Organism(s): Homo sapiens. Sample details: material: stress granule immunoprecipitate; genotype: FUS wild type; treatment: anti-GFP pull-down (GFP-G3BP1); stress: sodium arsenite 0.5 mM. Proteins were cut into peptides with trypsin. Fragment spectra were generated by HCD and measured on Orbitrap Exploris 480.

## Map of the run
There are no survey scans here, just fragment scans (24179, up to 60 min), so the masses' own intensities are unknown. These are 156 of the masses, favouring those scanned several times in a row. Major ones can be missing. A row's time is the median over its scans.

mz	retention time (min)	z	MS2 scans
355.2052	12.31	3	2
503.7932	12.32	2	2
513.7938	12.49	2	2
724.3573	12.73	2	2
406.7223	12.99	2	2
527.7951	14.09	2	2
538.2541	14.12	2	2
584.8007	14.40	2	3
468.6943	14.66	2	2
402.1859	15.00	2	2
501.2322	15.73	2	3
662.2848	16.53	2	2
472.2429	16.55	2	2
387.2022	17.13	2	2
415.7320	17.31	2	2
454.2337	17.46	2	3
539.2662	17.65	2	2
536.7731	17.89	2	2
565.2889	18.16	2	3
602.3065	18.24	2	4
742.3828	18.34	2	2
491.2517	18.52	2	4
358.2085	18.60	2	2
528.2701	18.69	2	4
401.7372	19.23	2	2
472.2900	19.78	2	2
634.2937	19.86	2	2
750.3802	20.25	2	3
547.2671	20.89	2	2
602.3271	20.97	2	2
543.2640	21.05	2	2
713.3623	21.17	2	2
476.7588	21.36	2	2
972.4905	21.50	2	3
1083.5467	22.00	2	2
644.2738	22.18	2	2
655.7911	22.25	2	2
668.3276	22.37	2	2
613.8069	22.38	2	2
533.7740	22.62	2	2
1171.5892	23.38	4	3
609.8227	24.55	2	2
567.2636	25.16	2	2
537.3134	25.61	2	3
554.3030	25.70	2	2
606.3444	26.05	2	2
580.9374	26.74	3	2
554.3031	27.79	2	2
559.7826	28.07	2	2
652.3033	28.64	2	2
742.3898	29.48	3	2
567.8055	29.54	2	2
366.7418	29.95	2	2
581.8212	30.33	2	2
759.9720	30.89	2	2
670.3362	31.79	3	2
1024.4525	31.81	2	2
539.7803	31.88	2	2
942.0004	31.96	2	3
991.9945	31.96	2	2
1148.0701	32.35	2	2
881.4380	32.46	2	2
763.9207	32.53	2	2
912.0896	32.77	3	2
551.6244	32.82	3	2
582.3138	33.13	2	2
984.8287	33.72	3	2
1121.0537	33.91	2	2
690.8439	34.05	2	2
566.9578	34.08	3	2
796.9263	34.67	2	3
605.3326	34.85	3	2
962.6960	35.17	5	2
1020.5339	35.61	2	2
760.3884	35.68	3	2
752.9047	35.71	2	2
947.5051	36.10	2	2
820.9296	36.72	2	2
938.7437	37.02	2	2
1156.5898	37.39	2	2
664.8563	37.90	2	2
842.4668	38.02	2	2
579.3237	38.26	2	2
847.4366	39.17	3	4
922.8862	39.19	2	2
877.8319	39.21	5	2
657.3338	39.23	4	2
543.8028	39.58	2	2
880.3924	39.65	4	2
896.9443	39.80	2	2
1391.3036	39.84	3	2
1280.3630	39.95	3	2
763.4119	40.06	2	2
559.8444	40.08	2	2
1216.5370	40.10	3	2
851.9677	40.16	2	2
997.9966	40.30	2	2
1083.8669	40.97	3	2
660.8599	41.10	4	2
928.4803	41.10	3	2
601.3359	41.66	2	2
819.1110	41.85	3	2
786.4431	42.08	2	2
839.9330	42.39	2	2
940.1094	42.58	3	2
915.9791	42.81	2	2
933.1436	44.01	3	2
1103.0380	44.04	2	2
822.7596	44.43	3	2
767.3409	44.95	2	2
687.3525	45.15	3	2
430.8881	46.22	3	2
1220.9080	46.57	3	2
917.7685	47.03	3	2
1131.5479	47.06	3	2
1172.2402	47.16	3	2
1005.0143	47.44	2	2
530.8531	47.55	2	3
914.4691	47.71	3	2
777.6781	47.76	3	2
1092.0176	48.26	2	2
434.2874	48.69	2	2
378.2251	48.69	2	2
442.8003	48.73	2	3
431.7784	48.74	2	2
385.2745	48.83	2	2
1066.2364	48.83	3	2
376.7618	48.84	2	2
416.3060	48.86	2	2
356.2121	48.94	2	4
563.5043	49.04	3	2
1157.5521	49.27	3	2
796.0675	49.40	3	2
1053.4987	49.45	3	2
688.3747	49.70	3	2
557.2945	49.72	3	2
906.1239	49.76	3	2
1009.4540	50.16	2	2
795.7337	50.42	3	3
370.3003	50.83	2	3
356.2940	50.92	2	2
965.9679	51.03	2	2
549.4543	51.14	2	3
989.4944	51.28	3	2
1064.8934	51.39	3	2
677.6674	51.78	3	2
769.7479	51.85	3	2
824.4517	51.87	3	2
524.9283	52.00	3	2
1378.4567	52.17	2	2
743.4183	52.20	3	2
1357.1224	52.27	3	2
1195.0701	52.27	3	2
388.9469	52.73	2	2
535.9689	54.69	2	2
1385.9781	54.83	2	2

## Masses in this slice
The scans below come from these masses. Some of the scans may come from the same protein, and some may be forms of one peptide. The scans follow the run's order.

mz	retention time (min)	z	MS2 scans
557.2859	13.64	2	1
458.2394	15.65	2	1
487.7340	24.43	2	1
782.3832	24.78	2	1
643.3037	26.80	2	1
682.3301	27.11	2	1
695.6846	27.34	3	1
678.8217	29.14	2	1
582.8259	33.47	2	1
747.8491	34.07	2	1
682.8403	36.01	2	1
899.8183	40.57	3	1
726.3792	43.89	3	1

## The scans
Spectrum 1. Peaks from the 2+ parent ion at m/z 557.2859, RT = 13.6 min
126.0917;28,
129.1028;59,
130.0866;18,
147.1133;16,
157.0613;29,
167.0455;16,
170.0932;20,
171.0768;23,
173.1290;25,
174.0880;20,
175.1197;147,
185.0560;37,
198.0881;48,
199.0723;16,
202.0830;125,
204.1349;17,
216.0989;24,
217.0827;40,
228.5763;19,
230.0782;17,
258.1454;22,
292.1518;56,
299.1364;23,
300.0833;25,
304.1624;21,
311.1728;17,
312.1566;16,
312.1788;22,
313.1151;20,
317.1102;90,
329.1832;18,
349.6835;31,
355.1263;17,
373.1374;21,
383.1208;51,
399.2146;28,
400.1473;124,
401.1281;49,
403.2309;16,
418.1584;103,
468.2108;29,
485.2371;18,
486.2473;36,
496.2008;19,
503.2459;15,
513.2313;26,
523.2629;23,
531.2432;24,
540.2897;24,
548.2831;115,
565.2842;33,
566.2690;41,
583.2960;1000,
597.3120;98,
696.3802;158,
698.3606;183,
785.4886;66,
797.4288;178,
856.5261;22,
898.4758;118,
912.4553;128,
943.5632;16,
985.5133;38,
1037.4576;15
Ranking:
- QSTVTGHVER (0.99)
Source protein: Enhancer of mRNA-decapping protein 4 (EDC4, Q6P2E9)
Fragment assignments:
175.1197: y1
198.0881: b2-H2O
199.0723: b2-NH3
216.0989: b2
258.1454: int VTG
299.1364: b3-H2O
304.1624: y2
349.6835: y6++
399.2146: y7++
403.2309: y3
523.2629: y4-NH3
540.2897: y4
548.2831: precursor-H2O++
597.3120: y5
698.3606: y6
797.4288: y7
898.4758: y8
985.5133: y9

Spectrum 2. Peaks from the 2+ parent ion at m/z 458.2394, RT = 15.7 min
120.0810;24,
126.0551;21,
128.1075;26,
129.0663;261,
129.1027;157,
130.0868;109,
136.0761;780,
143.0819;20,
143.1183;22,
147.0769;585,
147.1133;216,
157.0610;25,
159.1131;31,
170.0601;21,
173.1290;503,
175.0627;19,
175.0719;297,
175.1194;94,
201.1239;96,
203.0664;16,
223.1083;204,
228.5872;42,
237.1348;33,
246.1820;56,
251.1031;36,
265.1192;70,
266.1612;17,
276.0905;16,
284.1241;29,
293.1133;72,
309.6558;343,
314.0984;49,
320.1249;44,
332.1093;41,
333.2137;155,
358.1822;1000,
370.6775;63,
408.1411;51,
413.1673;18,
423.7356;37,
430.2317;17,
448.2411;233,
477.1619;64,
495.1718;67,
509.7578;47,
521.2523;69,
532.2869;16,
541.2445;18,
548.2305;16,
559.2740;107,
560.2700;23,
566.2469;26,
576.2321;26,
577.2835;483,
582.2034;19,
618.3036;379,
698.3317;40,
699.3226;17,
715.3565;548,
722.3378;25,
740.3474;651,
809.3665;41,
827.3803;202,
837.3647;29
Ranking:
- TVPPC[Carbamidomethyl]VSR (0.90)
Source protein: Enhancer of mRNA-decapping protein 4 (EDC4, Q6P2E9)
Fragment assignments:
173.1290: a2
175.1194: y1
201.1239: b2
309.6558: y5++
358.1822: y6++
521.2523: y4
541.2445: int PPC[Carbamidomethyl]VS
618.3036: y5
698.3317: y6-NH3
715.3565: y6

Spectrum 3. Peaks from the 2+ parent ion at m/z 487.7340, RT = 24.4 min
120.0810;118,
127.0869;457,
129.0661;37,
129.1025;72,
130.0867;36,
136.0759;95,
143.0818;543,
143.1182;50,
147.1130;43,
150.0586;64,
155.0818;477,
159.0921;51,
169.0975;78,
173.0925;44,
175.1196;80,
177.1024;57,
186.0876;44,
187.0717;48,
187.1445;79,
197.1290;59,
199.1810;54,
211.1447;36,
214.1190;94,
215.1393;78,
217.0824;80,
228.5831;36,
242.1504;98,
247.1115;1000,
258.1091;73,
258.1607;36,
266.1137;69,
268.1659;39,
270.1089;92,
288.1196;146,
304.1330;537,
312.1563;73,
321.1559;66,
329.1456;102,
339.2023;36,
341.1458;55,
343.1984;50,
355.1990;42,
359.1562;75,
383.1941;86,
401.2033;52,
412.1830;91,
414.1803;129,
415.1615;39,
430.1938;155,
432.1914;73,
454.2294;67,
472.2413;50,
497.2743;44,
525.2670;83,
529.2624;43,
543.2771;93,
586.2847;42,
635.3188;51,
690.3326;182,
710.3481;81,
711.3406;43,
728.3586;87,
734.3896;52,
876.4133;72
Ranking:
- AAADTLQGPM (0.99)
Source protein: Enhancer of mRNA-decapping protein 4 (EDC4, Q6P2E9)
Fragment assignments:
127.0869: int GP-CO
143.0818: b2
150.0586: y1
155.0818: int GP
186.0876: int QG
187.0717: int AD
187.1445: int TL-CO
197.1290: int TL-H2O
214.1190: b3
215.1393: int TL
217.0824: int DT
242.1504: int LQ
247.1115: y2
258.1091: int AAD
270.1089: int ADT-H2O
288.1196: int ADT
304.1330: y3
329.1456: b4
343.1984: int TLQ
359.1562: int AADT
401.2033: int ADTL
412.1830: b5-H2O
414.1803: y4-H2O
415.1615: y4-NH3
430.1938: b5
432.1914: y4
525.2670: b6-H2O
543.2771: b6
710.3481: b8-H2O
728.3586: b8

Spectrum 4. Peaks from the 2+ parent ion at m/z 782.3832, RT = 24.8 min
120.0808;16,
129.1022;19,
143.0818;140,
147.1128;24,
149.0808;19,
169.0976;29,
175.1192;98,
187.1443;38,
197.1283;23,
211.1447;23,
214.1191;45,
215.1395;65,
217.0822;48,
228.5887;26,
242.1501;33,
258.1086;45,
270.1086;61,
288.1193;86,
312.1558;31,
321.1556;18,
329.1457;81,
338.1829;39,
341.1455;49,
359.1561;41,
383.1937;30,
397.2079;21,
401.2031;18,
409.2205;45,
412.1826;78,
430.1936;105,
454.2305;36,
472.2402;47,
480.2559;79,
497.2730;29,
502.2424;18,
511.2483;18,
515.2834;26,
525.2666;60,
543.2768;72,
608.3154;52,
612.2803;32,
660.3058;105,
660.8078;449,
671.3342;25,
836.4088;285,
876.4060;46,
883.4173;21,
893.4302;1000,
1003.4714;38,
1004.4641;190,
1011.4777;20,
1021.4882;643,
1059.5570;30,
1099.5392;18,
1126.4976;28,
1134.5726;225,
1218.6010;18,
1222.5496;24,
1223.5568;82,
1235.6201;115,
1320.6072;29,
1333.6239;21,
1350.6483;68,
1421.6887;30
Relative to scan 3, the neutral mass is about 589.30 Da heavier. Shared peaks include scan 3's b2, b3, b4, b5 and b6. Shifted by that mass: that scan's y2 to 836.4088 (y7 here), y3 to 893.4302 (y8 here), y4 to 1021.4882 (y9 here).
Ranking:
- AAADTLQGPMQAAYR (0.99)
Source protein: Enhancer of mRNA-decapping protein 4 (EDC4, Q6P2E9)
Fragment assignments:
143.0818: b2
175.1192: y1
187.1443: int TL-CO
197.1283: int TL-H2O
214.1191: b3
215.1395: int TL
217.0822: int DT
242.1501: int LQ
258.1086: int AAD
270.1086: int ADT-H2O
288.1193: int ADT
321.1556: y2-NH3
329.1457: b4
338.1829: y2
359.1561: int AADT
401.2031: int ADTL
409.2205: y3
412.1826: b5-H2O
430.1936: b5
480.2559: y4
511.2483: y9++
515.2834: a6
525.2666: b6-H2O
543.2768: b6
608.3154: y5
671.3342: b7
836.4088: y7
876.4060: y8-NH3
893.4302: y8
1004.4641: y9-NH3
1021.4882: y9
1134.5726: y10
1218.6010: y11-NH3
1235.6201: y11
1333.6239: y12-NH3
1350.6483: y12
1421.6887: y13

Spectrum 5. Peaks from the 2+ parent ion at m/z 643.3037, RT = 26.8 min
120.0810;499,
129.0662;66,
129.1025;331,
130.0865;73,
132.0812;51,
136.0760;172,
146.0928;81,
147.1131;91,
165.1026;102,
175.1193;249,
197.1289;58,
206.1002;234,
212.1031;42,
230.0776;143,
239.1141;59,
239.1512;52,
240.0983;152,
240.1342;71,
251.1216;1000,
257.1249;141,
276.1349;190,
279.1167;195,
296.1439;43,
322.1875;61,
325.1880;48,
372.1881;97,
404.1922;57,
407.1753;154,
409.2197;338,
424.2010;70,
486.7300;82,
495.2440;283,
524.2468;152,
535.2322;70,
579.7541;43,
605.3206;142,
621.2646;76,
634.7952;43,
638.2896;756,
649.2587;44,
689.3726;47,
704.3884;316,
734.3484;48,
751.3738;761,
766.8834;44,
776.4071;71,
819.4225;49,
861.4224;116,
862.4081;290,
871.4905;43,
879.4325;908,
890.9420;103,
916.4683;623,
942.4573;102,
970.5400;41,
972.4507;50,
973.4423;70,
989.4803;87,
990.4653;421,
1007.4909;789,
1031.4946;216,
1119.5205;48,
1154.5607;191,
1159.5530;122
Ranking:
- MFQQINDSFR (0.99)
Source protein: Enhancer of mRNA-decapping protein 4 (EDC4, Q6P2E9)
Fragment assignments:
120.0810: imm(F)
175.1193: y1
230.0776: int ND
251.1216: a2
257.1249: int QQ
276.1349: int FQ
279.1167: b2
322.1875: y2
404.1922: int FQQ
407.1753: b3
409.2197: y3
495.2440: y8-H2O++
524.2468: y4
535.2322: b4
621.2646: y5-NH3
634.7952: precursor-NH3++
638.2896: y5
734.3484: y6-NH3
751.3738: y6
861.4224: y7-H2O
862.4081: y7-NH3
879.4325: y7
989.4803: y8-H2O
990.4653: y8-NH3
1007.4909: y8
1154.5607: y9

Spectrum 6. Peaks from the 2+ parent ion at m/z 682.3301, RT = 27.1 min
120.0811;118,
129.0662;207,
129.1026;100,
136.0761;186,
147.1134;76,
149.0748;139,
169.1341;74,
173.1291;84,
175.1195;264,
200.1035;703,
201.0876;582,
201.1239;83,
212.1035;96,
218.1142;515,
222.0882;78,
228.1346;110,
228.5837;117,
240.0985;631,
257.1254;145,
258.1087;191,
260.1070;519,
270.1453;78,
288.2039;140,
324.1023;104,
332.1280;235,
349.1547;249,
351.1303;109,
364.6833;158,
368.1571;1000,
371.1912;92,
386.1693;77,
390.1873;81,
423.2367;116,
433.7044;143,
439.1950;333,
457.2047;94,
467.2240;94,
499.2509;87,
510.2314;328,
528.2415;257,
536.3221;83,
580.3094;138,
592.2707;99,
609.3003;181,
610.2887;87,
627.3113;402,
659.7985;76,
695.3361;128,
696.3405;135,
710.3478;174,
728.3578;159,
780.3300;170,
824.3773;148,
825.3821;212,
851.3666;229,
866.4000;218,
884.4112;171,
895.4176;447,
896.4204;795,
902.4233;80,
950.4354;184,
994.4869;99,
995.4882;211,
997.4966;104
Ranking:
- EQQAAVTSSIMQA (0.99)
Source protein: Enhancer of mRNA-decapping protein 4 (EDC4, Q6P2E9)
Fragment assignments:
173.1291: int VT-CO
200.1035: y2-H2O
201.0876: y2-NH3
201.1239: int VT
218.1142: y2
240.0985: b2-H2O
257.1254: int QQ
258.1087: b2
260.1070: int MQ
332.1280: y3-NH3
349.1547: y3
368.1571: b3-H2O
386.1693: b3
439.1950: b4-H2O
457.2047: b4
510.2314: b5-H2O
528.2415: b5
609.3003: b6-H2O
610.2887: b6-NH3
627.3113: b6
710.3478: b7-H2O
728.3578: b7
884.4112: b9-H2O
902.4233: b9
997.4966: b10-H2O

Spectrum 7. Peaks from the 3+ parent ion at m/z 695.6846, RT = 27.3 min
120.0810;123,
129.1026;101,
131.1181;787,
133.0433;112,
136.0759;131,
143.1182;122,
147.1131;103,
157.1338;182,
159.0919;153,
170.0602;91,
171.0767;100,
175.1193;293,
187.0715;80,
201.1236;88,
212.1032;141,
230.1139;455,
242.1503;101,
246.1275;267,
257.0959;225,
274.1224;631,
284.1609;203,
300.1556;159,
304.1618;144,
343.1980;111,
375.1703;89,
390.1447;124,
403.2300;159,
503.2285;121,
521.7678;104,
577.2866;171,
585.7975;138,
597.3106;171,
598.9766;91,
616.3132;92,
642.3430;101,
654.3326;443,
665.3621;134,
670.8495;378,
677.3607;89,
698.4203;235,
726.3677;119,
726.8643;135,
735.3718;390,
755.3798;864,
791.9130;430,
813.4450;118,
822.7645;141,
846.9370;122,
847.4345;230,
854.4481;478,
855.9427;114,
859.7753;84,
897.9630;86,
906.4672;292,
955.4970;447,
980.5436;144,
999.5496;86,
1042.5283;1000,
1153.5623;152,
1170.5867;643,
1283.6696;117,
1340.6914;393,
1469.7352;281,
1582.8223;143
Compared with scan 1, this peptide measures about 971.47 Da heavier. Recurring here: scan 1's y1, y2 and y3.
Ranking:
- LC[Carbamidomethyl]TQLEGLQSTVTGH[Carbamidomethyl]VER (0.90)
Source protein: Enhancer of mRNA-decapping protein 4 (EDC4, Q6P2E9)
Fragment assignments:
133.0433: imm(C(cam))
175.1193: y1
187.0715: int EG
201.1236: int TV
212.1032: int TQ-H2O
230.1139: int TQ
242.1503: int QL
246.1275: a2
274.1224: b2
300.1556: int LEG
304.1618: y2
343.1980: int TQL
375.1703: b3
390.1447: int C[Carbamidomethyl]TQ
403.2300: y3
503.2285: b4
521.7678: y9++
577.2866: y10-NH3++
585.7975: y10++
597.3106: y4
616.3132: b5
642.3430: y11++
654.3326: y5
670.8495: y12++
726.3677: y13-H2O++
726.8643: y13-NH3++
735.3718: y13++
755.3798: y6
791.9130: y14++
846.9370: y15-H2O++
847.4345: y15-NH3++
854.4481: y7
855.9427: y15++
906.4672: y16++
955.4970: y8
1042.5283: y9
1153.5623: y10-NH3
1170.5867: y10
1283.6696: y11
1340.6914: y12
1469.7352: y13
1582.8223: y14

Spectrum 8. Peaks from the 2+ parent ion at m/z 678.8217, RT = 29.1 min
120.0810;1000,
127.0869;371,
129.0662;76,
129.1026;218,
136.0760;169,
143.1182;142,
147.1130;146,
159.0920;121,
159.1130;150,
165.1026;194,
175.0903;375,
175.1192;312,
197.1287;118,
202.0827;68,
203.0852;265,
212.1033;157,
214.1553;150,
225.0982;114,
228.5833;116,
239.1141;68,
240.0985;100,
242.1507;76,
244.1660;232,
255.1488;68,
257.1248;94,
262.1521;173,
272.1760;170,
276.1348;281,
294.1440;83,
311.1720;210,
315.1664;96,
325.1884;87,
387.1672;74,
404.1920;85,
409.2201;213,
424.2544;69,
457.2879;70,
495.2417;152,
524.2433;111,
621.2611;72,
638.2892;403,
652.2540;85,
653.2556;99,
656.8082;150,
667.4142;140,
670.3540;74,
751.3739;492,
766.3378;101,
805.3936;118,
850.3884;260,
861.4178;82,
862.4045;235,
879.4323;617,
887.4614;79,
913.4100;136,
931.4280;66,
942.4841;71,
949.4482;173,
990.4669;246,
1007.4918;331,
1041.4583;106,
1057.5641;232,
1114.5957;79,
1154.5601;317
Relative to scan 5, this peptide measures about 71.04 Da heavier. Shared peaks include scan 5's y1, y3, y4, y5, y6, y7, y8 and y9.
Ranking:
- AMFQQINDSFR (0.99)
Source protein: Enhancer of mRNA-decapping protein 4 (EDC4, Q6P2E9)
Fragment assignments:
120.0810: imm(F)
175.0903: a2
175.1192: y1
203.0852: b2
214.1553: int QI-CO
242.1507: int QI
257.1248: int QQ
276.1348: int FQ
404.1920: int FQQ
409.2201: y3
495.2417: y8-H2O++
524.2433: y4
621.2611: y5-NH3
638.2892: y5
751.3739: y6
861.4178: y7-H2O
862.4045: y7-NH3
879.4323: y7
990.4669: y8-NH3
1007.4918: y8
1154.5601: y9

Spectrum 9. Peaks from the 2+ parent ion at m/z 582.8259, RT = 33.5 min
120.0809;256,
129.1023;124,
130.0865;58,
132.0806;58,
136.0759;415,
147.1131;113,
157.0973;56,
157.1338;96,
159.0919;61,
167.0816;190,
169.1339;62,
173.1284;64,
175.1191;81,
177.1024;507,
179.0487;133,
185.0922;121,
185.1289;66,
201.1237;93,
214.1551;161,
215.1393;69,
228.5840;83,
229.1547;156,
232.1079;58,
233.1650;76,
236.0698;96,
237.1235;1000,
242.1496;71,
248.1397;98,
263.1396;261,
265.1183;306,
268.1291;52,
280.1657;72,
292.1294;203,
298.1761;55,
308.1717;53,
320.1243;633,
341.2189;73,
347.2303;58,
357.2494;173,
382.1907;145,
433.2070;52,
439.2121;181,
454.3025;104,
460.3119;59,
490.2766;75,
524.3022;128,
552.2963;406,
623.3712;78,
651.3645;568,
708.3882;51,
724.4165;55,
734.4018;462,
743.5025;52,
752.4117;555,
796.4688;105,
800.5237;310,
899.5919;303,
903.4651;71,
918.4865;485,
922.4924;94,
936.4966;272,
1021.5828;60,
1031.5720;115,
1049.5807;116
Ranking:
- MLHGLVTPSLP (0.99)
Source protein: Enhancer of mRNA-decapping protein 4 (EDC4, Q6P2E9)
Fragment assignments:
229.1547: y2
298.1761: y3-H2O
308.1717: int LHG
382.1907: b3
439.2121: b4
524.3022: a5
552.2963: b5
623.3712: a6
651.3645: b6
724.4165: a7
734.4018: b7-H2O
752.4117: b7
918.4865: b9-H2O
936.4966: b9
1021.5828: a10
1031.5720: b10-H2O
1049.5807: b10

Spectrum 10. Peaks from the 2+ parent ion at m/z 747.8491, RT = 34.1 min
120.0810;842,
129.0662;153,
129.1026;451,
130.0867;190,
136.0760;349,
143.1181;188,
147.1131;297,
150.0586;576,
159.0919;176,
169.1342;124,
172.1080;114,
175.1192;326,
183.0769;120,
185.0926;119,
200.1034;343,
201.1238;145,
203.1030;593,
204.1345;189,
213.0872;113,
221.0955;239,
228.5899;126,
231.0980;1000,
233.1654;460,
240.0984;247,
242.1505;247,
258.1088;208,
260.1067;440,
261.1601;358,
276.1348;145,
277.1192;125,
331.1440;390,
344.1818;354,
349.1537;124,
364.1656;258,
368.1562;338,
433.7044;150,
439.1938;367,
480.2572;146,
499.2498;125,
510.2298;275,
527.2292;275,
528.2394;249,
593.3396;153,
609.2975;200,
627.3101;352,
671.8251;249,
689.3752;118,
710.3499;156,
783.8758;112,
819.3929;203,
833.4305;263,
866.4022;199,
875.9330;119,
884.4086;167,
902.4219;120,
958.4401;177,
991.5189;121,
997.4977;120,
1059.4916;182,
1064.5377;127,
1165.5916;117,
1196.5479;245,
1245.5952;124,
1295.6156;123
Relative to scan 6, this peptide measures about 131.04 Da heavier. Recurring here: scan 6's b2, b5, b6 and b9. Moved by the same mass: that scan's y2 to 349.1537 (y3 here).
Ranking:
- EQQAAVTSSIMQAM (0.99)
Source protein: Enhancer of mRNA-decapping protein 4 (EDC4, Q6P2E9)
Fragment assignments:
150.0586: y1
221.0955: y2
240.0984: b2-H2O
242.1505: int AAV
258.1088: b2
331.1440: y3-H2O
349.1537: y3
368.1562: b3-H2O
439.1938: b4-H2O
510.2298: b5-H2O
528.2394: b5
609.2975: b6-H2O
627.3101: b6
710.3499: b7-H2O
884.4086: b9-H2O
902.4219: b9
997.4977: b10-H2O

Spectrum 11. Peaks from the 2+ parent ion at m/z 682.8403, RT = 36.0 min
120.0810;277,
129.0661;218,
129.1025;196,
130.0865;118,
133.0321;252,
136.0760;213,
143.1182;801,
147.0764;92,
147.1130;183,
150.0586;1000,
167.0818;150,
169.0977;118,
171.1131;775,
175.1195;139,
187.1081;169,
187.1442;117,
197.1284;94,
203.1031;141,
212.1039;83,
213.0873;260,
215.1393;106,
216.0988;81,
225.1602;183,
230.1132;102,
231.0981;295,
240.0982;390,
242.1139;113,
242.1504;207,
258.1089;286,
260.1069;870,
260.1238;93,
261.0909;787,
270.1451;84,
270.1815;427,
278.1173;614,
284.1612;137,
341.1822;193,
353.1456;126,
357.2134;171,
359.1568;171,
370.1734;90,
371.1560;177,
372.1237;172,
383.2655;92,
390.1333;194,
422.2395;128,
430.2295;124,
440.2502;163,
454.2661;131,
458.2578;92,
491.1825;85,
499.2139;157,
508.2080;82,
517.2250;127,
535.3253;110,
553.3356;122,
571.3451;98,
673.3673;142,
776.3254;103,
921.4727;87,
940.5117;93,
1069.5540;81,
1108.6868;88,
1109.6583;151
Ranking:
- GLVSTLQSATEQM (0.99)
Source protein: Enhancer of mRNA-decapping protein 4 (EDC4, Q6P2E9)
Fragment assignments:
143.1182: a2
150.0586: y1
169.0977: int VS-H2O
171.1131: b2
187.1081: int VS
187.1442: int TL-CO
197.1284: int TL-H2O
203.1031: int TE-CO
213.0873: int TE-H2O
215.1393: int TL
216.0988: int QS
230.1132: int EQ-CO
231.0981: int TE
240.0982: int EQ-H2O
242.1139: int SAT-H2O
242.1504: int LQ
258.1089: int EQ
260.1069: y2-H2O
260.1238: int SAT
261.0909: y2-NH3
270.1815: b3
278.1173: y2
357.2134: b4
359.1568: int TEQ
390.1333: y3-NH3
430.2295: int STLQ
440.2502: b5-H2O
458.2578: b5
491.1825: y4-NH3
508.2080: y4
553.3356: b6-H2O
571.3451: b6
776.3254: y7-H2O
940.5117: b10-H2O
1069.5540: b11-H2O

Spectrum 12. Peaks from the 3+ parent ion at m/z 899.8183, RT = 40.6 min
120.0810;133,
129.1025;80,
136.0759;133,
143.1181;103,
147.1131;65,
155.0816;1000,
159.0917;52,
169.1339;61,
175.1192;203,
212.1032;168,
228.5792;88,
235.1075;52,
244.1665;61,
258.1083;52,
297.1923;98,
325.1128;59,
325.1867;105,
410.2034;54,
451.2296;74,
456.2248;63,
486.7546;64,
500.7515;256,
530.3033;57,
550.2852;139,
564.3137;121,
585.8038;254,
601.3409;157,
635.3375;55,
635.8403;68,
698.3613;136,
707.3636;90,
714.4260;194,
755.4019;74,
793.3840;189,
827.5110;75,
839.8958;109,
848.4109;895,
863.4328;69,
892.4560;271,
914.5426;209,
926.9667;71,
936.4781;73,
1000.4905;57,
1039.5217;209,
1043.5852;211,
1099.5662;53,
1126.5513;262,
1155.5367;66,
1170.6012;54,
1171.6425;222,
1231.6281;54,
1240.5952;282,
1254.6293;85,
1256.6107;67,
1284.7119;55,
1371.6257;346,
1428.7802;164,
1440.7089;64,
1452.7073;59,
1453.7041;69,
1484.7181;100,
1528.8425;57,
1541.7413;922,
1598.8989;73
Ranking:
- [Carbamidomethyl]-AEVQHQLHVAVGSLQESILAQVQR (0.35)
- AEVQH[Carbamidomethyl]QLHVAVGSLQESILAQVQR (0.15)
- AE[Carbamidomethyl]VQHQLHVAVGSLQESILAQVQR (0.15)
The site of the modification is ambiguous.
Source protein: Enhancer of mRNA-decapping protein 4 (EDC4, Q6P2E9), if the peptide is right
Fragment assignments (first sequence):
175.1192: y1
258.1083: b2
500.7515: b8++
530.3033: y4
550.2852: b9++
585.8038: b10++
601.3409: y5
635.3375: b11++
635.8403: b11++ isotope
698.3613: b13-H2O++
707.3636: b13++
714.4260: y6
827.5110: y7
863.4328: b7
892.4560: b16++
914.5426: y8
926.9667: b17-H2O++
1000.4905: b8
1043.5852: y9
1099.5662: b9
1170.6012: b10
1171.6425: y10
1428.7802: y13
1598.8989: y15

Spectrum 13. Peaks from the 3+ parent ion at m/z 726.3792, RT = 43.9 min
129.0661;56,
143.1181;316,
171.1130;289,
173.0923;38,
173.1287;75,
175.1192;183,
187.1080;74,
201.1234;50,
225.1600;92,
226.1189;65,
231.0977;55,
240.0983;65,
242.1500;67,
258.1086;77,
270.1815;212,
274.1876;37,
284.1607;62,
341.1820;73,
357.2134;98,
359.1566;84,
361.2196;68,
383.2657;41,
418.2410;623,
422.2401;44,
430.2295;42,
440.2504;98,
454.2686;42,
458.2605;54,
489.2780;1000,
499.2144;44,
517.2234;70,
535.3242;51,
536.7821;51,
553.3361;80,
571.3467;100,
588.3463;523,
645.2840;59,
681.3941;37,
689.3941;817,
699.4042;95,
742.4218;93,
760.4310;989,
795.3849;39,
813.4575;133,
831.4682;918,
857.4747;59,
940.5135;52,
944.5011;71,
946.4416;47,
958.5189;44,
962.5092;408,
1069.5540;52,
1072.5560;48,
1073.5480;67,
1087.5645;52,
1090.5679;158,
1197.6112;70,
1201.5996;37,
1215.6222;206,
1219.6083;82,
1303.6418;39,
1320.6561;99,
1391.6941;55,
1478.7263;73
Against scan 11, the neutral mass is about 812.45 Da heavier. Recurring here: scan 11's b2, b3, b4, b5 and b6. Moved by the same mass: that scan's y1 to 962.5092 (y10 here), y2 to 1090.5679 (y11 here), y4 to 1320.6561 (y13 here).
Ranking:
- GLVSTLQSATEQMAATVAGSVR (0.99)
Source protein: Enhancer of mRNA-decapping protein 4 (EDC4, Q6P2E9)
Fragment assignments:
129.0661: int AG
143.1181: a2
171.1130: b2
173.0923: int AT
173.1287: int TV-CO
175.1192: y1
187.1080: int VS
201.1234: int TV
231.0977: int TE
240.0983: int EQ-H2O
242.1500: int LQ
258.1086: int EQ
270.1815: b3
274.1876: y2
357.2134: b4
359.1566: int TEQ
361.2196: y3
418.2410: y4
430.2295: int STLQ
440.2504: b5-H2O
458.2605: b5
489.2780: y5
536.7821: y11-H2O++
553.3361: b6-H2O
571.3467: b6
588.3463: y6
681.3941: b7-H2O
689.3941: y7
699.4042: b7
742.4218: y8-H2O
760.4310: y8
795.3849: y16-NH3++
813.4575: y9-H2O
831.4682: y9
857.4747: b9
940.5135: b10-H2O
944.5011: y10-H2O
958.5189: b10
962.5092: y10
1069.5540: b11-H2O
1072.5560: y11-H2O
1073.5480: y11-NH3
1087.5645: b11
1090.5679: y11
1197.6112: b12-H2O
1201.5996: y12-H2O
1215.6222: b12
1219.6083: y12
1303.6418: y13-NH3
1320.6561: y13
1391.6941: y14
1478.7263: y15

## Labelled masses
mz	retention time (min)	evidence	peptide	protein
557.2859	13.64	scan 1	QSTVTGHVER	EDC4
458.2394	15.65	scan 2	TVPPC[Carbamidomethyl]VSR	EDC4
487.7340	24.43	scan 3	AAADTLQGPM	EDC4
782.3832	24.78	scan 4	AAADTLQGPMQAAYR	EDC4
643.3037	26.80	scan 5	MFQQINDSFR	EDC4
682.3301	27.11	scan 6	EQQAAVTSSIMQA	EDC4
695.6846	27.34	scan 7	LC[Carbamidomethyl]TQLEGLQSTVTGH[Carbamidomethyl]VER	EDC4
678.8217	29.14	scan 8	AMFQQINDSFR	EDC4
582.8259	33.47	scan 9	MLHGLVTPSLP	EDC4
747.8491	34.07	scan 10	EQQAAVTSSIMQAM	EDC4
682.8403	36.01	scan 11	GLVSTLQSATEQM	EDC4
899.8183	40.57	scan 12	[Carbamidomethyl]-AEVQHQLHVAVGSLQESILAQVQR (only a guess)	EDC4, if the peptide is right
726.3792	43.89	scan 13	GLVSTLQSATEQMAATVAGSVR	EDC4

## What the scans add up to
- Scans 1, 2, 3, 4, 5, 6, 7, 8, 9, 10, 11 and 13: 12 peptides of Enhancer of mRNA-decapping protein 4 (EDC4, Q6P2E9). These scans cover residues 975-992, 1050-1057, 1101-1115, 1132-1142, 1176-1197, 1233-1246 and 1391-1401 of its 1401 residues. Scan 12 may belong here too.